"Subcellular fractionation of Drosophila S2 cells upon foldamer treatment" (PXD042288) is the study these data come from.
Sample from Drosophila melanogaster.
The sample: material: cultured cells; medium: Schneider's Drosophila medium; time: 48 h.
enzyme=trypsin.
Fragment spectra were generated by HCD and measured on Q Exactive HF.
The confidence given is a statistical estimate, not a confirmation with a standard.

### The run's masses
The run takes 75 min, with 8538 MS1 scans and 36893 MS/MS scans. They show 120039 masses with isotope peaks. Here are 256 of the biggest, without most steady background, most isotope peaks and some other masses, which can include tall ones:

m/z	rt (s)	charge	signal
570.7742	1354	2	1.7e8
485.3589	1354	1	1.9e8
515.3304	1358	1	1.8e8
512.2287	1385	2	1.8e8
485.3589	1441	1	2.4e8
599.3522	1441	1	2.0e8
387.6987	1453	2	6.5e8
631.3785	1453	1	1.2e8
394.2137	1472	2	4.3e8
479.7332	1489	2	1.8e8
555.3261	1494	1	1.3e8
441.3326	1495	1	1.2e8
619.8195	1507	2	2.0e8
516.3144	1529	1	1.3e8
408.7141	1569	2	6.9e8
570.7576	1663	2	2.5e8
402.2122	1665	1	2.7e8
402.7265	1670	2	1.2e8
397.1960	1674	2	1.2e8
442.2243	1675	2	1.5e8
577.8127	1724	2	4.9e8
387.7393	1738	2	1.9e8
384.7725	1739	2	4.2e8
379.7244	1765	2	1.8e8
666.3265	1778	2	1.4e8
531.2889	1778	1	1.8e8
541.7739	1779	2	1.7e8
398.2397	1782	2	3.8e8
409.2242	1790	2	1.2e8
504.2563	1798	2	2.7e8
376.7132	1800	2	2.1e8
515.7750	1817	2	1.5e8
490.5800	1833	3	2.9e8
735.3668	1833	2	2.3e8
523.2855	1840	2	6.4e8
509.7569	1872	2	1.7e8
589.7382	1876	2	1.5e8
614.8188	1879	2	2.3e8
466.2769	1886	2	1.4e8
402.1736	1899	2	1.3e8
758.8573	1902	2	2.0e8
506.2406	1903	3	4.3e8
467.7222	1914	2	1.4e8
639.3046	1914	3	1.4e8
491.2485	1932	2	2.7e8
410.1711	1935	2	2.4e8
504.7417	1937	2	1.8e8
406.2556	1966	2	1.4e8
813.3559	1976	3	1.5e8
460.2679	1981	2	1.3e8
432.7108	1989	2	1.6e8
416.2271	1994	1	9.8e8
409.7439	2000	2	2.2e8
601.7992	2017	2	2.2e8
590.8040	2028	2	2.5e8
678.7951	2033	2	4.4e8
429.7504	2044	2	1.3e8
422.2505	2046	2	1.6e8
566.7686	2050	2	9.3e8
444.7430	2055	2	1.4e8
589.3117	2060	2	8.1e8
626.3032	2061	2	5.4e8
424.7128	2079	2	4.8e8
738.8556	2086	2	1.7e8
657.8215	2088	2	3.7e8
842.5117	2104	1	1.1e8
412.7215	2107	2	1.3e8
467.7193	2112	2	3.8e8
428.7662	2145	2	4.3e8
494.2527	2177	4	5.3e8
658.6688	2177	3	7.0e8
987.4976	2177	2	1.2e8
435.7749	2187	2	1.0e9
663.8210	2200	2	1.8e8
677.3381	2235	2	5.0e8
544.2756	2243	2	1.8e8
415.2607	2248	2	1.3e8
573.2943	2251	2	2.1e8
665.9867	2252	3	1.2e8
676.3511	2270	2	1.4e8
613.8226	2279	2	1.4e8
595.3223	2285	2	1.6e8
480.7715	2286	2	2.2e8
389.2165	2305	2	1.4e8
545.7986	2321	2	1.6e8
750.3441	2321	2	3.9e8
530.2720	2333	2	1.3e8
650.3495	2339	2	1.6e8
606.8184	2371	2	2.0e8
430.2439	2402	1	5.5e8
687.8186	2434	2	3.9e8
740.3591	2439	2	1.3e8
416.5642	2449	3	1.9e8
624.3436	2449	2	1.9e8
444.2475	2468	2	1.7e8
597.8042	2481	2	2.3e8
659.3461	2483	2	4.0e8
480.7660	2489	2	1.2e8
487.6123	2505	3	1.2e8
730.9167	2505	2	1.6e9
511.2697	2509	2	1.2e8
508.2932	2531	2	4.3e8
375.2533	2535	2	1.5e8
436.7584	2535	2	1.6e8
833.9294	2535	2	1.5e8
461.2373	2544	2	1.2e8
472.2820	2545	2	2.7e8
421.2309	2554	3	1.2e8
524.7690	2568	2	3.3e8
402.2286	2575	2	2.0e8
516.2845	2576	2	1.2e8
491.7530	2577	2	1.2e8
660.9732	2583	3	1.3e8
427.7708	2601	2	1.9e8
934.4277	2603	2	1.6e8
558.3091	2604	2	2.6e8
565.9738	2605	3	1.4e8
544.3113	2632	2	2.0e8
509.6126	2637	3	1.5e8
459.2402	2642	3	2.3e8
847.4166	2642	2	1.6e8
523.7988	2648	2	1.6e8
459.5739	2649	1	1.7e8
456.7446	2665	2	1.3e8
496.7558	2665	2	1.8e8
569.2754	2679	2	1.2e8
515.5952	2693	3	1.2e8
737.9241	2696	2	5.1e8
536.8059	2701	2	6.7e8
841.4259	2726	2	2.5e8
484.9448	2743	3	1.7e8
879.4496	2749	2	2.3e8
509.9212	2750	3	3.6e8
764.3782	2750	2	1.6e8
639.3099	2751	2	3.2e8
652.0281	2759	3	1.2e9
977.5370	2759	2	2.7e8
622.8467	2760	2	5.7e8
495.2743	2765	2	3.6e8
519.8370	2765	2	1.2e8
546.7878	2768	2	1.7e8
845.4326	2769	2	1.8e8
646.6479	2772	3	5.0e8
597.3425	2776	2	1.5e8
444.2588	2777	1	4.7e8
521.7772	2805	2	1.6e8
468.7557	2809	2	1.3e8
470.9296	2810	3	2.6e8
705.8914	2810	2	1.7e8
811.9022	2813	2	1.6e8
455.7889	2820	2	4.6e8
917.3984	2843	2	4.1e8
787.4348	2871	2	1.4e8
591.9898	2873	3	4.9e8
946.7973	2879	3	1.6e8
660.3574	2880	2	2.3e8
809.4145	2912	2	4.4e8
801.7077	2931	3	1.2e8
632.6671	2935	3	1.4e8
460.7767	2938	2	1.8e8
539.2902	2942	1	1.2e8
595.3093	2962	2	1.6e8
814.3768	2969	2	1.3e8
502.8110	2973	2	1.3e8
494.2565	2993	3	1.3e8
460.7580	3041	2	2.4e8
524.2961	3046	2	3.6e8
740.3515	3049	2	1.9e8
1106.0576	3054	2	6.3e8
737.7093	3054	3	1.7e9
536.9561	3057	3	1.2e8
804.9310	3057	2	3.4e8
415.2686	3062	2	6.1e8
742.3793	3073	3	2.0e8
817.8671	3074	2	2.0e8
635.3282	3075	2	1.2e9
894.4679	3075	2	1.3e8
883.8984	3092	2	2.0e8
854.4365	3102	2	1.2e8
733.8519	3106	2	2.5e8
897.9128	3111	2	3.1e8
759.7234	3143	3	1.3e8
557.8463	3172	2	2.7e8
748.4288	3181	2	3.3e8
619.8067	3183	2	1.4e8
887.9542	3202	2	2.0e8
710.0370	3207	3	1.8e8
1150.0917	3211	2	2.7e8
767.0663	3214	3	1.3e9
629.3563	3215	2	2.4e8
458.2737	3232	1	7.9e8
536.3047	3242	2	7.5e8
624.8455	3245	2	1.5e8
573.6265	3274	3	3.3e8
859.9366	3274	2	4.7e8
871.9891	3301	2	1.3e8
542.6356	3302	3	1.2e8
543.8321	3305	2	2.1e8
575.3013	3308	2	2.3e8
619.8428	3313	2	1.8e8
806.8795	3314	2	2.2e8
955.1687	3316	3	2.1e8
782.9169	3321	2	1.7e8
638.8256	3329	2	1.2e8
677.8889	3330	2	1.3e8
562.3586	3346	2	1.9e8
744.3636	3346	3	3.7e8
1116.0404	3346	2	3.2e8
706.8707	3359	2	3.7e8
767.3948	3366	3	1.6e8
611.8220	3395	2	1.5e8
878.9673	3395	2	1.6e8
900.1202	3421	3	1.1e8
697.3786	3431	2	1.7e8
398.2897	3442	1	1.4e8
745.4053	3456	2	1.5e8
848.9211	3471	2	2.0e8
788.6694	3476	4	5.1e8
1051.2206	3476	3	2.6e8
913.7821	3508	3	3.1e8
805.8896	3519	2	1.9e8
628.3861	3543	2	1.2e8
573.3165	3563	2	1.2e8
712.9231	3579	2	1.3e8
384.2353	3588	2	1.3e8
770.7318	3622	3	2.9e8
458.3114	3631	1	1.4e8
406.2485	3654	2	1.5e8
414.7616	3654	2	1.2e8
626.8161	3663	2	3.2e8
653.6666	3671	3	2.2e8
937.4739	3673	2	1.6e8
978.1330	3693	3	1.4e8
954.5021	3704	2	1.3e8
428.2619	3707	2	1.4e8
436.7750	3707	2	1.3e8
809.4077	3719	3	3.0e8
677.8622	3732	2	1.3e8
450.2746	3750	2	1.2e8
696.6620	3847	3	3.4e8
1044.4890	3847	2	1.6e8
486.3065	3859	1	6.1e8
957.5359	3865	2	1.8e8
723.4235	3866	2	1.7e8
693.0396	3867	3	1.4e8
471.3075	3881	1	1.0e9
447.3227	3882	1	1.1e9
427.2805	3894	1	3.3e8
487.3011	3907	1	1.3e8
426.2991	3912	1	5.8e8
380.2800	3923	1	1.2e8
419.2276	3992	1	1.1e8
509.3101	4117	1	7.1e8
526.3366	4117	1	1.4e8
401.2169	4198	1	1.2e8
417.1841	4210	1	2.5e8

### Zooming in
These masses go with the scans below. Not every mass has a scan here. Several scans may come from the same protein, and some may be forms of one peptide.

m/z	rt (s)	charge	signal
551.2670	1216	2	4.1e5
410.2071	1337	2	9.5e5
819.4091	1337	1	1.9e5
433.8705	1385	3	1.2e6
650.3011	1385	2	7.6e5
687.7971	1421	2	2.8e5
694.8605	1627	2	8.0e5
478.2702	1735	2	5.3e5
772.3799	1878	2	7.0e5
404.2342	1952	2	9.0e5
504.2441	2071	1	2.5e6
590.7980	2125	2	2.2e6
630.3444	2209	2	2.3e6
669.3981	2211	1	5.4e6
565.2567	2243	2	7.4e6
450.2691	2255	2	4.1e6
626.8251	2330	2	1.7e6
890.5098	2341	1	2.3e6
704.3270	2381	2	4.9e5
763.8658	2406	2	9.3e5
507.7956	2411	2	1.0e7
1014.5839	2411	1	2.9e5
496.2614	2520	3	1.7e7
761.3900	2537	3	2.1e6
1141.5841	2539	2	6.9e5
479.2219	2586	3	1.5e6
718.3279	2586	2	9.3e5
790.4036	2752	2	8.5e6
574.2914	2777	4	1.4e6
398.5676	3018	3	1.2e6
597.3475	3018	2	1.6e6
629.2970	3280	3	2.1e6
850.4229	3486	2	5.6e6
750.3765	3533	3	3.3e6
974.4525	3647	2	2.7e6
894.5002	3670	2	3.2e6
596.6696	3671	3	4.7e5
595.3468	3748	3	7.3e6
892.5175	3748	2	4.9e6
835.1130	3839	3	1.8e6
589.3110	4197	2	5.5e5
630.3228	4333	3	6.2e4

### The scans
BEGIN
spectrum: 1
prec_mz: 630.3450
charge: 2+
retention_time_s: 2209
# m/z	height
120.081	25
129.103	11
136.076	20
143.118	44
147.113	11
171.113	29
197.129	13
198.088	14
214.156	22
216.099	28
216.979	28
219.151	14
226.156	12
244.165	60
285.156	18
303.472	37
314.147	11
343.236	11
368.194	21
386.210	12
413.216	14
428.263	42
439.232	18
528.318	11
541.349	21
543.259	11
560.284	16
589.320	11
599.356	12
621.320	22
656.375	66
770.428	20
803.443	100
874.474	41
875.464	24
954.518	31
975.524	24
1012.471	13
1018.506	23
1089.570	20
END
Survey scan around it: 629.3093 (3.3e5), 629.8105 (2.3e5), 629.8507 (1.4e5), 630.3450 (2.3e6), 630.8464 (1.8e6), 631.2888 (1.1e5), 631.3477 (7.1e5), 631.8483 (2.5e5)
Peak labels: y1 +K at 147.11 | y2 +P at 244.17 | y3 +V at 343.24 | y5 +GQ at 528.32 | y6 +A at 599.36 | y7 +G at 656.38 | y8 +F at 803.44 | y9 +A at 874.47 | y10 +T at 975.52 | y11 +N at 1089.57 | b2 +AV at 171.11 | b3 +N at 285.16 | b4 +T at 386.21 | y1-H2O at 129.10 | y2-H2O at 226.16 | b4-H2O at 368.19 | b5-H2O at 439.23 | a2 at 143.12 | internal-VP at 197.13 | internal-NT-H2O at 198.09 | internal-NT at 216.10 | internal-GAGQ at 314.15 | immonium F at 120.08
What it could be:
  AVNTAFGAGQVPK | 90%
From: Nedd8-activating enzyme E1 regulatory subunit (APP-BP1, Q9VTE9)

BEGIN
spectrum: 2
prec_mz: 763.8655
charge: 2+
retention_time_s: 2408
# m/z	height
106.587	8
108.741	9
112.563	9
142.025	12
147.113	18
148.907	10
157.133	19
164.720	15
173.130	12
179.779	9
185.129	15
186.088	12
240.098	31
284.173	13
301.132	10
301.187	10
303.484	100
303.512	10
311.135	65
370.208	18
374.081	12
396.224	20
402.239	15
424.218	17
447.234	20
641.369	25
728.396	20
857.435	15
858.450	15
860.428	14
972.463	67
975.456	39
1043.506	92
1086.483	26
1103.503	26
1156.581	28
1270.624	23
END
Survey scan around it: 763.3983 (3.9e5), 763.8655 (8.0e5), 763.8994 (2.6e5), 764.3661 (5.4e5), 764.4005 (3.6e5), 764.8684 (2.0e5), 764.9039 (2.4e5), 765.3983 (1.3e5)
Peak labels: y1 +K at 147.11 | y2 +H at 284.17 | y3 +Y at 447.23 | y7 at 860.43 | y8 +D at 975.46 | y9 +Q at 1103.50 | b2 +[Gln->pyro-Glu]-QQ at 240.10 | b3 +A at 311.14 | b4 +L at 424.22 | y9-NH3 at 1086.48 | y11-NH3 at 1270.62 | a4 at 396.22
What it could be:
  [Gln->pyro-Glu]-QQALQDADQVYHK | 99%
From: Nedd8-activating enzyme E1 regulatory subunit (APP-BP1, Q9VTE9)
Another precursor seems to contribute: ALANLADESPAATGPK (2+), giving b2 at 185.13 | y3 at 301.19 | b4 at 370.21 | y8 at 728.40 | y9 at 857.44 | y10 at 972.46 | y11 at 1043.51 | y12 at 1156.58

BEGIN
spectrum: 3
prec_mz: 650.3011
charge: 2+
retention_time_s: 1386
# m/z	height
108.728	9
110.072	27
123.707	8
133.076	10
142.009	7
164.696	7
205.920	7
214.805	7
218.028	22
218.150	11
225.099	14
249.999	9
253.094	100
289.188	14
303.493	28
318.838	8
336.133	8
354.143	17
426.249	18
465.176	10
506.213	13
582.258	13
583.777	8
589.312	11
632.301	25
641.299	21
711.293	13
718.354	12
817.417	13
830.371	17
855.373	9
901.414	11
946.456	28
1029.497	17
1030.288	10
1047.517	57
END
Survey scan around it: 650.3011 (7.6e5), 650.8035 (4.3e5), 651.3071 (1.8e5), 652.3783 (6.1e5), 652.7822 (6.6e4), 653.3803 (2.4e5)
Peak labels: y2 +AK at 218.15 | y3 +A at 289.19 | y4 +H at 426.25 | y5 +Y at 589.31 | y6 +E at 718.35 | y7 +V at 817.42 | y8 +E at 946.46 | y9 +T at 1047.52 | b2 +DH at 253.09 | b3 +T at 354.14 | b5 +EV at 582.26 | b6 +E at 711.29 | b8(2+) +YH at 506.21 | y9-H2O at 1029.50 | y10-H2O(2+) at 583.78 | b3-H2O at 336.13 | b4-H2O at 465.18 | a2 at 225.10 | p-H2O(2+) at 641.30 | immonium H at 110.07
What it could be:
  DHTEVEYHAAK | 99%
From: GM09977p (anon-WO0172774.138, Q9VSC5)

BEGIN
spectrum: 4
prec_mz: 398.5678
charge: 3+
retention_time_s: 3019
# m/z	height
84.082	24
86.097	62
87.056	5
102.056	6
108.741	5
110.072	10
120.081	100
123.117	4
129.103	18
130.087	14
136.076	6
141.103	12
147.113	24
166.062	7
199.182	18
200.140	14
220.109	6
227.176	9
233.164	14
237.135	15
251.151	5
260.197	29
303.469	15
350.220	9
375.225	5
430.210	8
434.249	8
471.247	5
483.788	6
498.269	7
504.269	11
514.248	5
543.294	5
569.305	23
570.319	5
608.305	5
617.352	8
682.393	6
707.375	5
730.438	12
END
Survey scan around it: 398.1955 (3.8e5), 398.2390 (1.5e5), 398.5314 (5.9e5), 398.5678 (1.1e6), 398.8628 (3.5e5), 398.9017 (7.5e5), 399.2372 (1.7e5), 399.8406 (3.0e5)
Peak labels: y1 +K at 147.11 | y2 +I at 260.20 | y3 +D at 375.23 | y4 +E at 504.27 | y5 +L at 617.35 | y6 +I at 730.44 | y7(2+) +H at 434.25 | y8(2+) +V at 483.79 | y1-H2O at 129.10 | y1-NH3 at 130.09 | a1 at 87.06 | a2 at 200.14 | internal-IVH at 350.22 | internal-ILED at 471.25 | immonium K-NH3 at 84.08 | immonium L/I at 86.10 | immonium E at 102.06 | immonium H at 110.07
What it could be:
  NIVHILEDIK | 99%
From: NADPH--cytochrome P450 reductase (Cpr, Q27597)

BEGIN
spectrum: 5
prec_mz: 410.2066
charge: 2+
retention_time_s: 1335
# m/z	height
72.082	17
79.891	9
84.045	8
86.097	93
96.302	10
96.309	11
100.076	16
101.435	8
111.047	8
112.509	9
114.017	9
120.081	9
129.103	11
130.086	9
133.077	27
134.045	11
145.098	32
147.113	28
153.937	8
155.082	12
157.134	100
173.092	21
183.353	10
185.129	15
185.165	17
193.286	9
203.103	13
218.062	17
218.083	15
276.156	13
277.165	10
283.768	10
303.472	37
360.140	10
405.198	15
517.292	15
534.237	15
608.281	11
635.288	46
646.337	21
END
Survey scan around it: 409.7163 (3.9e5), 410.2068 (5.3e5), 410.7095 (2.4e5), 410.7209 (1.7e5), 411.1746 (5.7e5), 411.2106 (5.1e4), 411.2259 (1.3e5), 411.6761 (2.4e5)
Peak labels: y1 +K at 147.11 | y2 +E at 276.16 | y3 +E at 405.20 | y4 +E at 534.24 | y5 +T at 635.29 | b2 +AL at 185.13 | y1-H2O at 129.10 | y1-NH3 at 130.09 | a2 at 157.13 | internal-TEE at 360.14 | immonium E-H2O at 84.05 | immonium L/I at 86.10
What it could be:
  ALTEEEK | 90%
From: GM09977p (anon-WO0172774.138, Q9VSC5)

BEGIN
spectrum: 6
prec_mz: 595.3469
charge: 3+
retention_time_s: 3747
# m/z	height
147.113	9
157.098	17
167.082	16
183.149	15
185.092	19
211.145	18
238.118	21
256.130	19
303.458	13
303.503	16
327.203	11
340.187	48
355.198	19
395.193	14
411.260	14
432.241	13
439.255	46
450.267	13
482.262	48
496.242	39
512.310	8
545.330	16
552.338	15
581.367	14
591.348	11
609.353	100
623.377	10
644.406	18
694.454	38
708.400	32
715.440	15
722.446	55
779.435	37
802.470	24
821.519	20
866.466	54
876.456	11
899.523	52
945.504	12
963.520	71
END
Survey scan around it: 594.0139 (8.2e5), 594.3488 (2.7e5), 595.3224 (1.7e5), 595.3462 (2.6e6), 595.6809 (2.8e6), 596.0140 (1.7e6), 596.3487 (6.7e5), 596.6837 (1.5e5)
Peak labels: y1 +K at 147.11 | y3 +M[Oxidation]T at 395.19 | y4 +T at 496.24 | y6 +VI at 708.40 | y7 +A at 779.44 | y8 +S at 866.47 | y9 +P at 963.52 | y9(2+) at 482.26 | b2 +PL at 211.15 | b3 +E at 340.19 | b4 +V at 439.26 | b5 +L at 552.34 | b7 +GL at 722.45 | b8 +V at 821.52 | y5-CH4SO at 545.33 | y7-CH4SO at 715.44 | y8-CH4SO at 802.47 | y9-CH4SO at 899.52 | y9-H2O at 945.50 | y9-CH4SO(2+) at 450.27 | b6-H2O at 591.35 | a2 at 183.15 | a4 at 411.26 | a7 at 694.45 | internal-PS-CO at 157.10 | internal-PS-H2O at 167.08 | internal-PS at 185.09 | internal-PSA-H2O at 238.12 | internal-PSA at 256.13 | internal-VPSA at 355.20
What it could be:
  PLEVLGLVPSAVITM[Oxidation]TK | 99%
From: GM09977p (anon-WO0172774.138, Q9VSC5)

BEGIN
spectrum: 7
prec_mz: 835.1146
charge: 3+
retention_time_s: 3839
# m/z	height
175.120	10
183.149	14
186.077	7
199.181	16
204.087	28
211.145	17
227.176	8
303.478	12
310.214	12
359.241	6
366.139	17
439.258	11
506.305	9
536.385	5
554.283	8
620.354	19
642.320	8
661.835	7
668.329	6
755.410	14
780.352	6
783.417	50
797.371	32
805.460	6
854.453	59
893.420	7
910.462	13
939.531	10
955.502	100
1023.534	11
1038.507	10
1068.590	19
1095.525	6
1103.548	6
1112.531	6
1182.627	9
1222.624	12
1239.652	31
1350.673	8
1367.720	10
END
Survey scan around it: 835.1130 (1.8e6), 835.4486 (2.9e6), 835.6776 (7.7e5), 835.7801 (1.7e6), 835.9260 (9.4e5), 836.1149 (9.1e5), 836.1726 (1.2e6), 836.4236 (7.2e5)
Peak labels: y1 +R at 175.12 | y3 +AL at 359.24 | y4 +F at 506.31 | y5 +N at 620.35 | y6 +Y at 783.42 | y7 +A at 854.45 | y8 +T at 955.50 | y9 +L at 1068.59 | y10 +N at 1182.63 | y11 +G at 1239.65 | y12 +Q at 1367.72 | b2 +LL at 227.18 | b5 +PLV at 536.39 | b9 at 1023.53 | y11-NH3 at 1222.62 | y12-NH3 at 1350.67 | a2 at 199.18 | internal-LP-CO at 183.15 | internal-LP at 211.15 | internal-PLV at 310.21 | internal-PLVE at 439.26 | internal-PLVED at 554.28 | internal-PLVEDN at 668.33
What it could be:
  LLPLVEDNELQGNLTAYNFALR | 99%
From: Nedd8-activating enzyme E1 regulatory subunit (APP-BP1, Q9VTE9)

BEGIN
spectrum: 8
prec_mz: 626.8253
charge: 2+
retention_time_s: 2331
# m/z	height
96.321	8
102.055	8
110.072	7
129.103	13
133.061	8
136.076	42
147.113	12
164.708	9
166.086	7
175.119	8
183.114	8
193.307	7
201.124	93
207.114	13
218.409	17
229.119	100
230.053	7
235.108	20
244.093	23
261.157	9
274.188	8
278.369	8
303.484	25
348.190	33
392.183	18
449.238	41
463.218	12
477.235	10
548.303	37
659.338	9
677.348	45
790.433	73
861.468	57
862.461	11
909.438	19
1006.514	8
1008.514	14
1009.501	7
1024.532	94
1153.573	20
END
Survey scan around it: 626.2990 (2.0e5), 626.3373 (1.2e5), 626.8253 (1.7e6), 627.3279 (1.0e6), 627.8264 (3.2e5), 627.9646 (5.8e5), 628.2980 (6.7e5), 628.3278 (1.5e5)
Peak labels: y1 +K at 147.11 | y2 +N at 261.16 | y3 +S at 348.19 | y4 +T at 449.24 | y5 +V at 548.30 | y6 +E at 677.35 | y7 +L at 790.43 | y8 +A at 861.47 | y9 +Y at 1024.53 | y10 +E at 1153.57 | b2 +VE at 229.12 | b3 +Y at 392.18 | b4 +A at 463.22 | y1-H2O at 129.10 | y6-H2O at 659.34 | y9-H2O at 1006.51 | a2 at 201.12 | internal-YA-CO at 207.11 | internal-YA at 235.11 | internal-EYAL at 477.24 | immonium E at 102.06 | immonium Y at 136.08
What it could be:
  VEYALEVTSNK | 99%
From: GM09977p (anon-WO0172774.138, Q9VSC5)

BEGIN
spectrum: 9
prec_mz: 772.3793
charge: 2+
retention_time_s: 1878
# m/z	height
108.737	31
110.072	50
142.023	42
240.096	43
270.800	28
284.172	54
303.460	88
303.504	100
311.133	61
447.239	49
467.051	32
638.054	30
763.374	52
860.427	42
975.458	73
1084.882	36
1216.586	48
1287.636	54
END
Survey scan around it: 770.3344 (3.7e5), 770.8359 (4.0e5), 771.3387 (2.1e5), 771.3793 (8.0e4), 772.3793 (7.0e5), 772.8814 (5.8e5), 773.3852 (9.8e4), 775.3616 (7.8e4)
Against scan 2, the neutral mass is about 17.03 Da heavier. Recurring here: that scan's y2, y3, y7 and y8.
Peak labels: y2 +HK at 284.17 | y3 +Y at 447.24 | y7 at 860.43 | y8 +D at 975.46 | y10 +LQ at 1216.59 | y11 +A at 1287.64 | b2-NH3 at 240.10 | b3-NH3 at 311.13 | p-H2O(2+) at 763.37 | immonium H at 110.07
What it could be:
  QQALQDADQVYHK | 99%
From: Nedd8-activating enzyme E1 regulatory subunit (APP-BP1, Q9VTE9)

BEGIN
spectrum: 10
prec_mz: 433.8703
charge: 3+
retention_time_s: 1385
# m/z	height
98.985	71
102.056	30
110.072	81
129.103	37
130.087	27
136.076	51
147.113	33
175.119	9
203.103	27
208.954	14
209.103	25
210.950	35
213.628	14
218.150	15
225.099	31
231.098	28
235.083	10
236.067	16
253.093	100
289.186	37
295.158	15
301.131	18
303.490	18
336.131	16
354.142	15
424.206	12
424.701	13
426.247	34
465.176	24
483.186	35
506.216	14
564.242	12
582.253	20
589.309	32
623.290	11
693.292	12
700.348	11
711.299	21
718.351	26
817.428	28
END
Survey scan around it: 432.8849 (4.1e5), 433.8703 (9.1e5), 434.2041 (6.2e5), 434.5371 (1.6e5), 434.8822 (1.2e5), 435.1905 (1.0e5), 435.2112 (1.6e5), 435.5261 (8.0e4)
The same neutral mass as scan 3, in a different charge state and at about the same time. The peaks in common include scan 3's b6, b8(2+), y2, y3, y4, y5, y6 and y7.
Peak labels: y1 +K at 147.11 | y2 +A at 218.15 | y3 +A at 289.19 | y4 +H at 426.25 | y4(2+) at 213.63 | y5 +Y at 589.31 | y5(2+) at 295.16 | y6 +E at 718.35 | y7 +V at 817.43 | b2 +DH at 253.09 | b3 +T at 354.14 | b4 +E at 483.19 | b5 +V at 582.25 | b6 +E at 711.30 | b8(2+) +YH at 506.22 | y1-H2O at 129.10 | y1-NH3 at 130.09 | y6-H2O at 700.35 | b2-H2O at 235.08 | b3-H2O at 336.13 | b4-H2O at 465.18 | b5-H2O at 564.24 | b6-H2O at 693.29 | a2 at 225.10 | internal-TE-CO at 203.10 | internal-HA at 209.10 | internal-TE at 231.10 | internal-YH at 301.13 | immonium E at 102.06 | immonium H at 110.07 | immonium Y at 136.08
What it could be:
  DHTEVEYHAAK | 99%
From: GM09977p (anon-WO0172774.138, Q9VSC5)

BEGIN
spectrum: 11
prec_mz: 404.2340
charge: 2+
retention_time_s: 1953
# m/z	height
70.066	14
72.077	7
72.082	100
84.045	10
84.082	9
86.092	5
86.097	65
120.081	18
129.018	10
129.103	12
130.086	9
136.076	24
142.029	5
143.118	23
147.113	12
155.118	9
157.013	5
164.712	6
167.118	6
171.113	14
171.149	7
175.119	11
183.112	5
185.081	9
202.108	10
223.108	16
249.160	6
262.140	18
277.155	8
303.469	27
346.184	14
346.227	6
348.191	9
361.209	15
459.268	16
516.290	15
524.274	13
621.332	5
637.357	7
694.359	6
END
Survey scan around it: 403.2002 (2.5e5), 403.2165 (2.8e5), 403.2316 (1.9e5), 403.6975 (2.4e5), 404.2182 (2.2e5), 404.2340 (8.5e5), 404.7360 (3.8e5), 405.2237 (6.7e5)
Peak labels: y1 +K at 147.11 | y2 +D at 262.14 | y3 +V at 361.21 | y4 +Y at 524.27 | y5 +I at 637.36 | b2 +VA at 171.11 | y1-H2O at 129.10 | y1-NH3 at 130.09 | y6-NH3(2+) at 346.18 | a2 at 143.12 | internal-IY-CO at 249.16 | internal-IY at 277.16 | internal-AIY at 348.19 | immonium V at 72.08 | immonium K-NH3 at 84.08 | immonium L/I at 86.10 | immonium Y at 136.08
What it could be:
  VAIYVDK | 99%
From: NADPH--cytochrome P450 reductase (Cpr, Q27597)

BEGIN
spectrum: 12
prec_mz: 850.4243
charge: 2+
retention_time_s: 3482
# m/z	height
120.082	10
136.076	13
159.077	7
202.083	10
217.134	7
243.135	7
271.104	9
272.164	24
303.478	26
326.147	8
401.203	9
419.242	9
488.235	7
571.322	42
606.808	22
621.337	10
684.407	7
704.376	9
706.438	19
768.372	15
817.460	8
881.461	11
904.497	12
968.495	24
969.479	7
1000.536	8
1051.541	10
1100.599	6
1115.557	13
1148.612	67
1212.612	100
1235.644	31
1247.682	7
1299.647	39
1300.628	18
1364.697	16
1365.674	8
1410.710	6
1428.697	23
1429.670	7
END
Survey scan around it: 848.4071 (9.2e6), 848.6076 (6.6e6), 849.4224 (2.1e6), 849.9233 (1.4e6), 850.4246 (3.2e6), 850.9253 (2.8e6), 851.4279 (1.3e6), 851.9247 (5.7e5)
Peak labels: y3 +FPR at 419.24 | y5 +TT at 621.34 | y6 +M[Oxidation] at 768.37 | y7 +L at 881.46 | y8 +S at 968.50 | y9 +F at 1115.56 | y10 +P at 1212.61 | y10(2+) at 606.81 | y11 +S at 1299.65 | b2 +TG at 159.08 | b3 +I at 272.16 | b4 +E at 401.20 | b5 +S at 488.24 | b13 at 1428.70 | y6-CH4SO at 704.38 | y7-CH4SO at 817.46 | y8-CH4SO at 904.50 | y10-CH4SO at 1148.61 | y11-CH4SO at 1235.64 | y12-CH4SO at 1364.70 | internal-IE at 243.14 | immonium F at 120.08
What it could be:
  TGIESPFSLM[Oxidation]TTFPR | 99%
From: GM09977p (anon-WO0172774.138, Q9VSC5)

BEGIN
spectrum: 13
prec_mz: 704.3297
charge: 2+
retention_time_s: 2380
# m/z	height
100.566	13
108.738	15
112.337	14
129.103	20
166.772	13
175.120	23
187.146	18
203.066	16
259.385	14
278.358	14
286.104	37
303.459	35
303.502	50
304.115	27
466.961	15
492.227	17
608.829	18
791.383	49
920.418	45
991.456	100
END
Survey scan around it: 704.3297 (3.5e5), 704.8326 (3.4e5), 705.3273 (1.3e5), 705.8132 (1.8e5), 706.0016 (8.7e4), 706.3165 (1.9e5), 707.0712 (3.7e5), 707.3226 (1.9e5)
Peak labels: y4 at 492.23 | y7 +GLE at 791.38 | y8 +E at 920.42 | y9 +A at 991.46 | b2 +SD at 203.07 | b3 +T at 304.12 | y1-H2O at 129.10 | b3-H2O at 286.10
What it could be:
  SDTIAEGLEEESK | 99%
From: CTTNBP2 N-terminal-like protein (Naus, Q8SX68)

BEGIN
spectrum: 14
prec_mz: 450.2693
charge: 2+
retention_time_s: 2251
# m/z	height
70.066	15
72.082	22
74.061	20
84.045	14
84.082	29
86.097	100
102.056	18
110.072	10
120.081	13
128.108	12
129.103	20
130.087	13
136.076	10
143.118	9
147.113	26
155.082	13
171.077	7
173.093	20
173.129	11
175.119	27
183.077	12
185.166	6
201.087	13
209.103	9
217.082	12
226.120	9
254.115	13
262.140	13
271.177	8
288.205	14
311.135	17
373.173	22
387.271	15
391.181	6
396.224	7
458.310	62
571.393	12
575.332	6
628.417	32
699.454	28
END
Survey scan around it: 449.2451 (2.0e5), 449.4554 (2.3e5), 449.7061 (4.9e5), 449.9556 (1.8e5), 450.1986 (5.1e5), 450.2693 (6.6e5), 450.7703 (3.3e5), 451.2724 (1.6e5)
Peak labels: y1 +R at 175.12 | y2 +I at 288.21 | y3 +V at 387.27 | y4 +A at 458.31 | y5 +L at 571.39 | y6 +G at 628.42 | y7 +A at 699.45 | b2 +EA at 201.09 | y2-NH3 at 271.18 | b2-H2O at 183.08 | b3-H2O at 254.12 | b4-H2O at 311.14 | a1 at 102.06 | a2 at 173.09 | immonium V at 72.08 | immonium E-H2O at 84.05 | immonium L/I at 86.10
What it could be:
  EAAGLAVIR | 99%
From: Nedd8-activating enzyme E1 regulatory subunit (APP-BP1, Q9VTE9)

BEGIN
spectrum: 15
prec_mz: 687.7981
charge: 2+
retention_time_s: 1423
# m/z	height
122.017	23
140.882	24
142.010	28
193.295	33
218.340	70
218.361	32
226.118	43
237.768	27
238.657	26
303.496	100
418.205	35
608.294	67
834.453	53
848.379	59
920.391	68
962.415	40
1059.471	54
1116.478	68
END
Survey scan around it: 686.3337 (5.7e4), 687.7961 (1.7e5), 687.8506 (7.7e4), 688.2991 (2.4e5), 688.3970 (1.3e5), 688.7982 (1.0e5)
Peak labels: y3 +NER at 418.21 | y7 at 848.38 | y8 +N at 962.42 | y9 +P at 1059.47 | y10 +G at 1116.48
What it could be:
  SGNGPNSDEVNER | 90%
From: Lateral signaling target protein 2 homolog (Dmel\CG3632, Q7YU03)

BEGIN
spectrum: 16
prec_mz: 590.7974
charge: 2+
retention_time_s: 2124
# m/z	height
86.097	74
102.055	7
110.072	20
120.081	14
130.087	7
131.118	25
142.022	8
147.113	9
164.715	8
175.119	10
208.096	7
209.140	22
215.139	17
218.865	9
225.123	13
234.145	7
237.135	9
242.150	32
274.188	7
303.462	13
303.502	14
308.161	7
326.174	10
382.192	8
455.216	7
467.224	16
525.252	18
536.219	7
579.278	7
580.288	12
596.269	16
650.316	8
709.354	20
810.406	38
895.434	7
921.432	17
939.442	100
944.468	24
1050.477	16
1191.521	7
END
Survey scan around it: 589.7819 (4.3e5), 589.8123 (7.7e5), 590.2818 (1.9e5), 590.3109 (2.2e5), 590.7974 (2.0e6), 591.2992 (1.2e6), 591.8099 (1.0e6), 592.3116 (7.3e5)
Peak labels: y1 +R at 175.12 | y3 +YE at 467.22 | y4 +E at 596.27 | y5 +L at 709.35 | y6 +T at 810.41 | y7 +E at 939.44 | b2 +LQ at 242.15 | y7-H2O at 921.43 | y8-NH3 at 1050.48 | y8-H2O(2+) at 525.25 | b2-NH3 at 225.12 | b4-NH3 at 455.22 | internal-TL at 215.14 | immonium L/I at 86.10 | immonium E at 102.06
What it could be:
  LQETLEYER | 99%
From: CTTNBP2 N-terminal-like protein (Naus, Q8SX68)

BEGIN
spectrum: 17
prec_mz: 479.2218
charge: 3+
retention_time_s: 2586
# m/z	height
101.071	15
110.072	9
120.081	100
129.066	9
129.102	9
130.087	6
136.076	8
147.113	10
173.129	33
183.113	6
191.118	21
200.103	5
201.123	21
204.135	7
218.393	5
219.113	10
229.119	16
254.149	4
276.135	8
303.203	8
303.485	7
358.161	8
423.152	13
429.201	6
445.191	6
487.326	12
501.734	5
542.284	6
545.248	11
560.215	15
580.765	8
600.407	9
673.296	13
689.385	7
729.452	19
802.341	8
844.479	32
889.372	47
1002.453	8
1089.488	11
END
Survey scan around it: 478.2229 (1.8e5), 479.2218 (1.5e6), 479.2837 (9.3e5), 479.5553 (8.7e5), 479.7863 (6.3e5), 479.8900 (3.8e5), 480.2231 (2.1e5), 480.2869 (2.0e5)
Peak labels: y1 +K at 147.11 | y3 +C[+58.0055]D at 423.15 | y4 +H at 560.22 | y5 +L at 673.30 | y6 +E at 802.34 | y7 +S at 889.37 | y7(2+) at 445.19 | y8 +L at 1002.45 | y8(2+) at 501.73 | y9 +S at 1089.49 | y9(2+) at 545.25 | y10(2+) +A at 580.77 | b2 +GA at 129.07 | b3 +F at 276.14 | y1-H2O at 129.10 | y1-NH3 at 130.09 | a2 at 101.07 | internal-SL-CO at 173.13 | internal-SL-H2O at 183.11 | internal-AF-CO at 191.12 | internal-SL at 201.12 | internal-AF at 219.11 | immonium H at 110.07 | immonium F at 120.08
What it could be:
  GAFASLSELHC[+58.0055]DK | 90%
From: Hemoglobin fetal subunit beta (P02081, Bos taurus) (or a close relative), a common contaminant

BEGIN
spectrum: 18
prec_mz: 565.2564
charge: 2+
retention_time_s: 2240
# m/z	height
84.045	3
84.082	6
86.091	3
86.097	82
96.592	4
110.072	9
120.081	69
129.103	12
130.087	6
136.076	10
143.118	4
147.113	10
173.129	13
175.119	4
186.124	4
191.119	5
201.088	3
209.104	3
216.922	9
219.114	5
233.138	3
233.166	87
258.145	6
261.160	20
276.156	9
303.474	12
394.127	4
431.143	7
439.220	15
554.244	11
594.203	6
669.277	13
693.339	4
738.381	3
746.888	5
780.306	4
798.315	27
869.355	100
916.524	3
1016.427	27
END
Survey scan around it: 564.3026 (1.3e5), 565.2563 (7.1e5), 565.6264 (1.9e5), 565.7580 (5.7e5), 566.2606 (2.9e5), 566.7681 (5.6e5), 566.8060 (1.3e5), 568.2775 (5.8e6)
Peak labels: y1 +K at 147.11 | y2 +E at 276.16 | y3 +Y at 439.22 | y4 +D at 554.24 | y5 +D at 669.28 | y6 +E at 798.32 | y7 +A at 869.36 | y8 +F at 1016.43 | b2 +LF at 261.16 | y1-H2O at 129.10 | y1-NH3 at 130.09 | y2-H2O at 258.15 | y6-H2O at 780.31 | a2 at 233.17 | internal-FA-CO at 191.12 | internal-AE at 201.09 | internal-FA at 219.11 | internal-DDY at 394.13 | internal-AEDD at 431.14 | immonium E-H2O at 84.05 | immonium K-NH3 at 84.08 | immonium L/I at 86.10 | immonium F at 120.08 | immonium Y at 136.08
What it could be:
  LFAEDDYEK | 99%
From: GM09977p (anon-WO0172774.138, Q9VSC5)

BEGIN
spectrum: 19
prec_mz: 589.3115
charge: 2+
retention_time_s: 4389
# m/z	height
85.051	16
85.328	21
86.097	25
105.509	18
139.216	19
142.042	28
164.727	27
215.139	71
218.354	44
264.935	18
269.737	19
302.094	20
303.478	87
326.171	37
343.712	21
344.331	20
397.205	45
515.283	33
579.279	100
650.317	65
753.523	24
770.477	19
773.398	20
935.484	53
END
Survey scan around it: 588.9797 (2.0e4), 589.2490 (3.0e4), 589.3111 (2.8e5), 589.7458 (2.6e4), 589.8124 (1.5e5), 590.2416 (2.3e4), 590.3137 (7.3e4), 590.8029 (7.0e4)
Peak labels: none
What it could be: no confident match

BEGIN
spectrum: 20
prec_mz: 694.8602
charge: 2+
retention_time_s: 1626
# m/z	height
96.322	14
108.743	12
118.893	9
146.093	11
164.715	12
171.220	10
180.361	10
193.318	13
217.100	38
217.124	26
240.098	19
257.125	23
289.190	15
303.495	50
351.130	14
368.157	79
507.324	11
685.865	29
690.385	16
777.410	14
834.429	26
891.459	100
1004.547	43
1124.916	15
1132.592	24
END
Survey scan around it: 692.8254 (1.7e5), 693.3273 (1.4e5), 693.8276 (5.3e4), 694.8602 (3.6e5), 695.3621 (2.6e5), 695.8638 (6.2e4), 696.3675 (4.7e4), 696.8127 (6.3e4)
Peak labels: y3 +AAK at 289.19 | y8 at 690.39 | y9 +S at 777.41 | y10 +G at 834.43 | y11 +G at 891.46 | y12 +L at 1004.55 | y13 +Q at 1132.59 | b2 +QQ at 257.13 | b2-NH3 at 240.10 | b3-NH3 at 368.16 | p-H2O(2+) at 685.87
What it could be:
  QQQLGGSGSSVAAAK | 99%
From: CTTNBP2 N-terminal-like protein (Naus, Q8SX68)

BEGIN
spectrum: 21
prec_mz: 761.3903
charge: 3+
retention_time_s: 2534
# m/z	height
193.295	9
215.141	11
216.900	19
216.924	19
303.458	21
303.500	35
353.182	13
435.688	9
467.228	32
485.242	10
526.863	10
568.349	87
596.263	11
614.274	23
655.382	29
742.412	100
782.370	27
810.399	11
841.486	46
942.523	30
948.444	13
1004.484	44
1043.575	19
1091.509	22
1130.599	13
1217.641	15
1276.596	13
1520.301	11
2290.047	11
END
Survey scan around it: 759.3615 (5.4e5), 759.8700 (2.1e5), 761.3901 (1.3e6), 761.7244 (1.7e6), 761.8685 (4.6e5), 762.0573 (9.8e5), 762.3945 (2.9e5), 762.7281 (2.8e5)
Peak labels: y6 at 568.35 | y7 +S at 655.38 | y8 +S at 742.41 | y9 +V at 841.49 | y10 +T at 942.52 | y11 +T at 1043.58 | y12 +S at 1130.60 | y13 +S at 1217.64 | b5 at 485.24 | b6 +E at 614.27 | b8 +PA at 782.37 | b5-H2O at 467.23 | b6-H2O at 596.26 | b10-H2O at 948.44 | a2 at 215.14 | internal-PAPS at 353.18
What it could be:
  ELGNAEPAPSVSSTTVSSPPAGVK | 90%
From: GM09977p (anon-WO0172774.138, Q9VSC5)

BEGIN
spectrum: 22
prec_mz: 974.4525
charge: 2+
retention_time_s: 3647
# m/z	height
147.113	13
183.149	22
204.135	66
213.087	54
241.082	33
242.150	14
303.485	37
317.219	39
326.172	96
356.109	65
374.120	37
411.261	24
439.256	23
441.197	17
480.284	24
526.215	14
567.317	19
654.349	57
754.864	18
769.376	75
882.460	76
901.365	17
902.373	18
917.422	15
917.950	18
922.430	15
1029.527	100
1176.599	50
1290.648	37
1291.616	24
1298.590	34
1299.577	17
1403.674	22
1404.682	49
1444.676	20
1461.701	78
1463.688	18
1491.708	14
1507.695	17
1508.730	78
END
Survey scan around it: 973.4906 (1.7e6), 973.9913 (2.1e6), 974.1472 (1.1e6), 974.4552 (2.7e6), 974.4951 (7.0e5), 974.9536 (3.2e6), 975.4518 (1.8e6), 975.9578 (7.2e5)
Peak labels: y1 +K at 147.11 | y2 +G at 204.14 | y3 +L at 317.22 | y4 +Y at 480.28 | y5 +S at 567.32 | y6 +S at 654.35 | y7 +D at 769.38 | y8 +L at 882.46 | y9 +F at 1029.53 | y10 +F at 1176.60 | y11 +N at 1290.65 | y12 +N at 1404.68 | y13 +G at 1461.70 | b3 +EED at 374.12 | y13-NH3 at 1444.68 | b2-H2O at 241.08 | b3-H2O at 356.11 | b5-H2O at 526.22 | b8-H2O at 901.37 | b8-H2O isotope at 902.37
What it could be:
  EEDLGNNFFLDSSYLGK | 99%
From: Nedd8-activating enzyme E1 regulatory subunit (APP-BP1, Q9VTE9)

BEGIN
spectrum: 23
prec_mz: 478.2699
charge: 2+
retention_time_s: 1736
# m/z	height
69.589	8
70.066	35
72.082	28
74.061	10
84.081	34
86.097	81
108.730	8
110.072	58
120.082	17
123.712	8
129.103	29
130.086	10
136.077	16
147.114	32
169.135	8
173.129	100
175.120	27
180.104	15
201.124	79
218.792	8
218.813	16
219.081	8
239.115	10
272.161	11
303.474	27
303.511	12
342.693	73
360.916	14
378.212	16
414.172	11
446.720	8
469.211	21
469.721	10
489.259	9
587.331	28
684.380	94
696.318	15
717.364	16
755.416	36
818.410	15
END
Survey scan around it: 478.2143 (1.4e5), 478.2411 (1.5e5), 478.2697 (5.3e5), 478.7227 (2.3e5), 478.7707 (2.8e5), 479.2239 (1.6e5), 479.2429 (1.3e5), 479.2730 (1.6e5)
Peak labels: y1 +R at 175.12 | y5 at 587.33 | y6 +P at 684.38 | y6(2+) at 342.69 | y7 +A at 755.42 | y7(2+) at 378.21 | b2 +SI at 201.12 | b3 +A at 272.16 | a2 at 173.13 | immonium P at 70.07 | immonium L/I at 86.10
What it could be:
  SIAPGQNIR | 98%
From: CTTNBP2 N-terminal-like protein (Naus, Q8SX68)

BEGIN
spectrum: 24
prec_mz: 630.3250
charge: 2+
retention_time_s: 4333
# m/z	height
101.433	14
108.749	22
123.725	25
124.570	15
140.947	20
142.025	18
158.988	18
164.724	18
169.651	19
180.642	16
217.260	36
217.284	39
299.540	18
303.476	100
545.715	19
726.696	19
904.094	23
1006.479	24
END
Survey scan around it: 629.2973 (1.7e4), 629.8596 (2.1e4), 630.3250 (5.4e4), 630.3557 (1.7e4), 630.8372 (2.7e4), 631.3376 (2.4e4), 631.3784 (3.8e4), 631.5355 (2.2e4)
Peak labels: none
What it could be: no peptide assigned

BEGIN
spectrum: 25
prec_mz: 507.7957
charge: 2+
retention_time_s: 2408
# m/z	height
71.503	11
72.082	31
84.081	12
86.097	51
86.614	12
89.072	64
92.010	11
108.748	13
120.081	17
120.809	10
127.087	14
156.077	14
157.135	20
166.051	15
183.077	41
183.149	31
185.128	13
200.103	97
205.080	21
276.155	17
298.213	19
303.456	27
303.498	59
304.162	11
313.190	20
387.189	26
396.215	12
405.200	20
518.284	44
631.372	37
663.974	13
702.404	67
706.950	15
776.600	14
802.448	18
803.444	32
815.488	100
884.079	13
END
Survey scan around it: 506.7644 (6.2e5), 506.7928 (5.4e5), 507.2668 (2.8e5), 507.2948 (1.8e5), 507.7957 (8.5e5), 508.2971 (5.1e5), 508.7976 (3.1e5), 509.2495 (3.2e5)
Peak labels: y2 +EK at 276.16 | y3 +E at 405.20 | y4 +I at 518.28 | y5 +L at 631.37 | y6 +A at 702.40 | y7 +L at 815.49 | b2 +AQ at 200.10 | b3 +L at 313.19 | y3-H2O at 387.19 | b2-NH3 at 183.08 | internal-LA-CO at 157.14 | internal-LA at 185.13 | internal-LAL at 298.21 | immonium K-NH3 at 84.08 | immonium L/I at 86.10
What it could be:
  AQLALIEEK | 99%
From: GM09977p (anon-WO0172774.138, Q9VSC5)

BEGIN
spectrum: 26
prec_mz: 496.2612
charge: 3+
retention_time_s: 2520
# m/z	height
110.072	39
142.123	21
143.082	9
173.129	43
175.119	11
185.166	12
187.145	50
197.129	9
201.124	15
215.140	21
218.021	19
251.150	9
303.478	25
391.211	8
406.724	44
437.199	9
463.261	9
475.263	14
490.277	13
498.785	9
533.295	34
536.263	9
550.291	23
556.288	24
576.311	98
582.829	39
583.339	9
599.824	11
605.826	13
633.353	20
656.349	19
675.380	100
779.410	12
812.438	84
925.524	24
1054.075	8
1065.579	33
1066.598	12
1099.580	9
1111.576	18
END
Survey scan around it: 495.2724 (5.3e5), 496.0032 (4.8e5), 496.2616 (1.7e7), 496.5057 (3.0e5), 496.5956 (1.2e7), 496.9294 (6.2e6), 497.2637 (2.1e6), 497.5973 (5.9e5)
Peak labels: none
What it could be: unassigned

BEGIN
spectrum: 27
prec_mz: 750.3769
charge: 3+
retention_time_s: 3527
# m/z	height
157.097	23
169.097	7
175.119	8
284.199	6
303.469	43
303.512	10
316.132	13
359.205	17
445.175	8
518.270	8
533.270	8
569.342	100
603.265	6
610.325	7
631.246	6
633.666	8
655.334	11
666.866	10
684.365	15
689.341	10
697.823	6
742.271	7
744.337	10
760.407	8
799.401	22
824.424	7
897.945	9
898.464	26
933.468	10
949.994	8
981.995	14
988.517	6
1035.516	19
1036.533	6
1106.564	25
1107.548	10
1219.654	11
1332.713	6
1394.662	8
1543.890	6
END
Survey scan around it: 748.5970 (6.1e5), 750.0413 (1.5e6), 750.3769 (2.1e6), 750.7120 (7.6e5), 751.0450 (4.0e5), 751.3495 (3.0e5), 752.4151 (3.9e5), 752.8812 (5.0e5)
Peak labels: y1 +R at 175.12 | y3 +PS at 359.21 | y5 +PI at 569.34 | y6 +D at 684.37 | y7 +D at 799.40 | y8 +V at 898.46 | y9 +H at 1035.52 | y9(2+) at 518.27 | y10 +A at 1106.56 | y11 +L at 1219.65 | y11(2+) at 610.33 | y12 +L at 1332.71 | y12(2+) at 666.87 | y14(2+) +EW at 824.42 | y15(2+) +M[Oxidation] at 897.95 | y16(2+) +A at 933.47 | y17(2+) +P at 982.00 | b2 +GV at 157.10 | y17-CH4SO(2+) at 949.99 | internal-PA at 169.10 | internal-EW at 316.13 | internal-EPAM[Oxidation] at 445.18 | internal-PAM[Oxidation]EWL at 744.34
What it could be:
  GVEPAM[Oxidation]EWLLAHVDDPIPSR with an M+1 precursor | 85%
  GVEPAMEW[Oxidation]LLAHVDDPIPSR with an M+1 precursor | 10%
These differ only in where the modification sits.
From: GM09977p (anon-WO0172774.138, Q9VSC5)

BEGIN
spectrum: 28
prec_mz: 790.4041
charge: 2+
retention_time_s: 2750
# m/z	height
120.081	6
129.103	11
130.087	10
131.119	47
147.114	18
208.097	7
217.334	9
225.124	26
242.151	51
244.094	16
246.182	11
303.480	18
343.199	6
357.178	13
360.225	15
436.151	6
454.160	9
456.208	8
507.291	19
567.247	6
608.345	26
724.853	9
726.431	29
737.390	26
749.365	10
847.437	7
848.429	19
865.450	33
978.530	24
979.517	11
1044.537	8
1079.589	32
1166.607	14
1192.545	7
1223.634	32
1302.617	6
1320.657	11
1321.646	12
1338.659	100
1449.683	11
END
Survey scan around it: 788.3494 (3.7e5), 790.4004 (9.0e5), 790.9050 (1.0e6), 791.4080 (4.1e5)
Peak labels: y1 +K at 147.11 | y2 +V at 246.18 | y3 +N at 360.23 | y4 +F at 507.29 | y5 +T at 608.35 | y6 +E at 737.39 | y7 +Q at 865.45 | y8 +L at 978.53 | y9 +T at 1079.59 | y10 +S at 1166.61 | y11 +G at 1223.63 | y12 +D at 1338.66 | b2 +LQ at 242.15 | b3 +D at 357.18 | y1-H2O at 129.10 | y1-NH3 at 130.09 | y3-NH3 at 343.20 | y7-H2O at 847.44 | y7-NH3 at 848.43 | y12-H2O at 1320.66 | y12-NH3 at 1321.65 | y13-NH3 at 1449.68 | y13-H2O(2+) at 724.85 | b2-NH3 at 225.12 | internal-QD at 244.09 | immonium F at 120.08
What it could be:
  LQDGSTLQETFNVK | 99%
From: GM09977p (anon-WO0172774.138, Q9VSC5)

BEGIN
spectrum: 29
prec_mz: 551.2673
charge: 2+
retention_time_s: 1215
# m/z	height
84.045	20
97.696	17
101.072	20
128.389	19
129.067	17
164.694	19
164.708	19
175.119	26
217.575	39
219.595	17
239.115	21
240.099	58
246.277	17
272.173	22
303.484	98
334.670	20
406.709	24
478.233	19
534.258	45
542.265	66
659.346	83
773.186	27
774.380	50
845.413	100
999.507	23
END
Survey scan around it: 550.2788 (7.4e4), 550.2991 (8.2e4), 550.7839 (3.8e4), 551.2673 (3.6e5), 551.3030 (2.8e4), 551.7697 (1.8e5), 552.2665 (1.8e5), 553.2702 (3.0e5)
Peak labels: y1 +R at 175.12 | y2 +P at 272.17 | y6 at 659.35 | y7 +D at 774.38 | y8 +A at 845.41 | y9-H2O(2+) at 478.23 | b2-H2O at 239.12 | b2-NH3 at 240.10 | a1 at 101.07 | p-H2O(2+) at 542.27 | immonium Q-NH3 at 84.05
What it could be:
  QQADGTQTPR | 99%
From: Nedd8-activating enzyme E1 regulatory subunit (APP-BP1, Q9VTE9)

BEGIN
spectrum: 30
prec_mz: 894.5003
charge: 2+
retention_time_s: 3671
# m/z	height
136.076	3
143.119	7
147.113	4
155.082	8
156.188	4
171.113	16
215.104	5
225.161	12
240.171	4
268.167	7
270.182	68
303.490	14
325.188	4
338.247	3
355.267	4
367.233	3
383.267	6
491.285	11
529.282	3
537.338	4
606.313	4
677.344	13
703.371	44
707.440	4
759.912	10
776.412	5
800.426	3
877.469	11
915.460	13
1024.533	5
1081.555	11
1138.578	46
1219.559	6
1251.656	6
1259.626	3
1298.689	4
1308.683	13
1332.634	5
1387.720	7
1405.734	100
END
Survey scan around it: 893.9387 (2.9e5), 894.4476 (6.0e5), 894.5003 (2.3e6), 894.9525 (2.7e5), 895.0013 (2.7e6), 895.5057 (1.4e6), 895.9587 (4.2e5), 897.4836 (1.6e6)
Peak labels: y1 +K at 147.11 | y5 at 491.29 | y6 +D at 606.31 | y7 +A at 677.34 | y8 +V at 776.41 | y9 +T at 877.47 | y10 +F at 1024.53 | y11 +G at 1081.56 | y12 +G at 1138.58 | y13 +I at 1251.66 | y14 +G at 1308.68 | y15 +P at 1405.73 | y15(2+) at 703.37 | y16(2+) +L at 759.91 | b2 +GL at 171.11 | b3 +V at 270.18 | b4 +L at 383.27 | b6 +PG at 537.34 | b8 +IG at 707.44 | y15-H2O at 1387.72 | a2 at 143.12 | internal-PG at 155.08 | internal-LPG at 268.17 | internal-PGIG at 325.19 | internal-VLPG at 367.23 | internal-PGIGGF at 529.28
What it could be:
  GLVLPGIGGFTVADGSTVK | 99%
From: Nedd8-activating enzyme E1 regulatory subunit (APP-BP1, Q9VTE9)

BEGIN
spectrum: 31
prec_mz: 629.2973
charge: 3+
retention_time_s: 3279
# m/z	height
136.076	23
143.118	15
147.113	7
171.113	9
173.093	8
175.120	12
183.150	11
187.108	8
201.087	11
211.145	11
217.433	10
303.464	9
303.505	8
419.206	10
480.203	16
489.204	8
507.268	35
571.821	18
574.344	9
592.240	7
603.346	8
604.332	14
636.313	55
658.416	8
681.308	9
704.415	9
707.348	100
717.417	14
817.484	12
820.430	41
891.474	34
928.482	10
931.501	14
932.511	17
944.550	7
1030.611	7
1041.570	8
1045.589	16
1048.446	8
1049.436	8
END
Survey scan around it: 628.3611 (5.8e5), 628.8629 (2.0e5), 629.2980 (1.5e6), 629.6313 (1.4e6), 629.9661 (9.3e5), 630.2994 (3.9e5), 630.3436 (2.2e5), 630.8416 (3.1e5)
Peak labels: none
What it could be: not identified

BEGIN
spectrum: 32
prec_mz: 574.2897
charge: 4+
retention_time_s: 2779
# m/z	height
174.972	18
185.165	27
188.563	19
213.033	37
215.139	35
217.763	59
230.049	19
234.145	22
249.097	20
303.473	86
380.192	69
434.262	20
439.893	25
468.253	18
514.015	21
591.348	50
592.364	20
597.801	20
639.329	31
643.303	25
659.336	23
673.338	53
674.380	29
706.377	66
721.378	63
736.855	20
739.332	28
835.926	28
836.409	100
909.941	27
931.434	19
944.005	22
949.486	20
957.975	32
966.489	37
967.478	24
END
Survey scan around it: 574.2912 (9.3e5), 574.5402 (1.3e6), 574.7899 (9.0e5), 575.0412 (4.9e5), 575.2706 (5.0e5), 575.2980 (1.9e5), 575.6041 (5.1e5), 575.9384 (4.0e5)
Peak labels: y2 +SK at 234.15 | y4 +VT at 434.26 | y7 +GTE at 721.38 | y8 +D at 836.41 | y9 +L at 949.49 | y15(2+) at 835.93 | y17(2+) +PF at 957.98 | b3 +LEH at 380.19 | b6 +PFD at 739.33 | b11(2+) at 673.34 | a2 at 215.14
What it could be:
  LEHPFDALREHLDGTEVTSK | 90%
From: Nedd8-activating enzyme E1 regulatory subunit (APP-BP1, Q9VTE9)

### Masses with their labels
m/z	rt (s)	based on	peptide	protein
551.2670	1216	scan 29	QQADGTQTPR	APP-BP1
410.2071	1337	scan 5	ALTEEEK	GM09977p (Q9VSC5)
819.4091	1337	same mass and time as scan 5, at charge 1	ALTEEEK	GM09977p (Q9VSC5)
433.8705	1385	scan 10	DHTEVEYHAAK	GM09977p (Q9VSC5)
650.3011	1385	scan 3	DHTEVEYHAAK	GM09977p (Q9VSC5)
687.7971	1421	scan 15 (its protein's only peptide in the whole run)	SGNGPNSDEVNER	Lateral signaling target protein 2 homolog (Q7YU03) (rests on one peptide)
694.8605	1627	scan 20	QQQLGGSGSSVAAAK	Naus
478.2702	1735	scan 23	SIAPGQNIR	Naus
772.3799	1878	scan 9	QQALQDADQVYHK	APP-BP1
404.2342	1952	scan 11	VAIYVDK	Cpr
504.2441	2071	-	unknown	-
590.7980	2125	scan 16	LQETLEYER	Naus
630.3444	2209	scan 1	AVNTAFGAGQVPK	APP-BP1
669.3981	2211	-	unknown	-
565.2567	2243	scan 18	LFAEDDYEK	GM09977p (Q9VSC5)
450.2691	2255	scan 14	EAAGLAVIR	APP-BP1
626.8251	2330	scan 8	VEYALEVTSNK	GM09977p (Q9VSC5)
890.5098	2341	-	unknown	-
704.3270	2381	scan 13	SDTIAEGLEEESK	Naus
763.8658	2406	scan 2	[Gln->pyro-Glu]-QQALQDADQVYHK	APP-BP1
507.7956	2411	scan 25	AQLALIEEK	GM09977p (Q9VSC5)
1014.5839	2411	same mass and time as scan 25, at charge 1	AQLALIEEK	GM09977p (Q9VSC5)
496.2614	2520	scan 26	unknown	-
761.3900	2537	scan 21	ELGNAEPAPSVSSTTVSSPPAGVK	GM09977p (Q9VSC5)
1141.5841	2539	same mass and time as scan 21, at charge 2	ELGNAEPAPSVSSTTVSSPPAGVK	GM09977p (Q9VSC5)
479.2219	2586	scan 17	GAFASLSELHC[+58.0055]DK	Hemoglobin fetal subunit beta (P02081) of Bos taurus (or a close relative), a contaminant
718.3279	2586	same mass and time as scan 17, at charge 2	GAFASLSELHC[+58.0055]DK	Hemoglobin fetal subunit beta (P02081) of Bos taurus (or a close relative), a contaminant
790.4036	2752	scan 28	LQDGSTLQETFNVK	GM09977p (Q9VSC5)
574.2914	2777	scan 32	LEHPFDALREHLDGTEVTSK	APP-BP1
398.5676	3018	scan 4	NIVHILEDIK	Cpr
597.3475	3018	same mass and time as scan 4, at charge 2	NIVHILEDIK	Cpr
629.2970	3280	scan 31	unknown	-
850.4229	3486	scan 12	TGIESPFSLM[Oxidation]TTFPR	GM09977p (Q9VSC5)
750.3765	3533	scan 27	GVEPAM[Oxidation]EWLLAHVDDPIPSR with an M+1 precursor (site uncertain)	GM09977p (Q9VSC5)
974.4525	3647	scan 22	EEDLGNNFFLDSSYLGK	APP-BP1
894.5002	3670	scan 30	GLVLPGIGGFTVADGSTVK	APP-BP1
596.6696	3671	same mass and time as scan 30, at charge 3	GLVLPGIGGFTVADGSTVK	APP-BP1
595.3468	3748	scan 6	PLEVLGLVPSAVITM[Oxidation]TK	GM09977p (Q9VSC5)
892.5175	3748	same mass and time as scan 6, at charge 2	PLEVLGLVPSAVITM[Oxidation]TK	GM09977p (Q9VSC5)
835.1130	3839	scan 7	LLPLVEDNELQGNLTAYNFALR	APP-BP1
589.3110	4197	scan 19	unknown	-
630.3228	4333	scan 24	unknown	-

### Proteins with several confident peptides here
- Scans 1, 2, 7, 9, 14, 22, 29, 30 and 32: 8 peptides of Nedd8-activating enzyme E1 regulatory subunit (APP-BP1, Q9VTE9). These scans cover residues 53-88, 190-209, 226-235, 264-276, 341-353, 379-387 and 401-422 of its 524 residues.
- Scans 3, 5, 6, 8, 10, 12, 18, 21, 25, 27 and 28: 10 peptides of GM09977p (anon-WO0172774.138, Q9VSC5). These scans cover residues 17-47, 100-110, 125-131, 133-141, 222-245, 260-273, 287-301 and 303-328 of its 331 residues.
- Scans 4 and 11: 2 peptides of NADPH--cytochrome P450 reductase (Cpr, Q27597). These scans cover residues 188-194 and 430-439 of its 679 residues.
- Scans 13, 16, 20 and 23: 4 peptides of CTTNBP2 N-terminal-like protein (Naus, Q8SX68). These scans cover residues 250-258, 300-312, 366-380 and 422-430 of its 609 residues.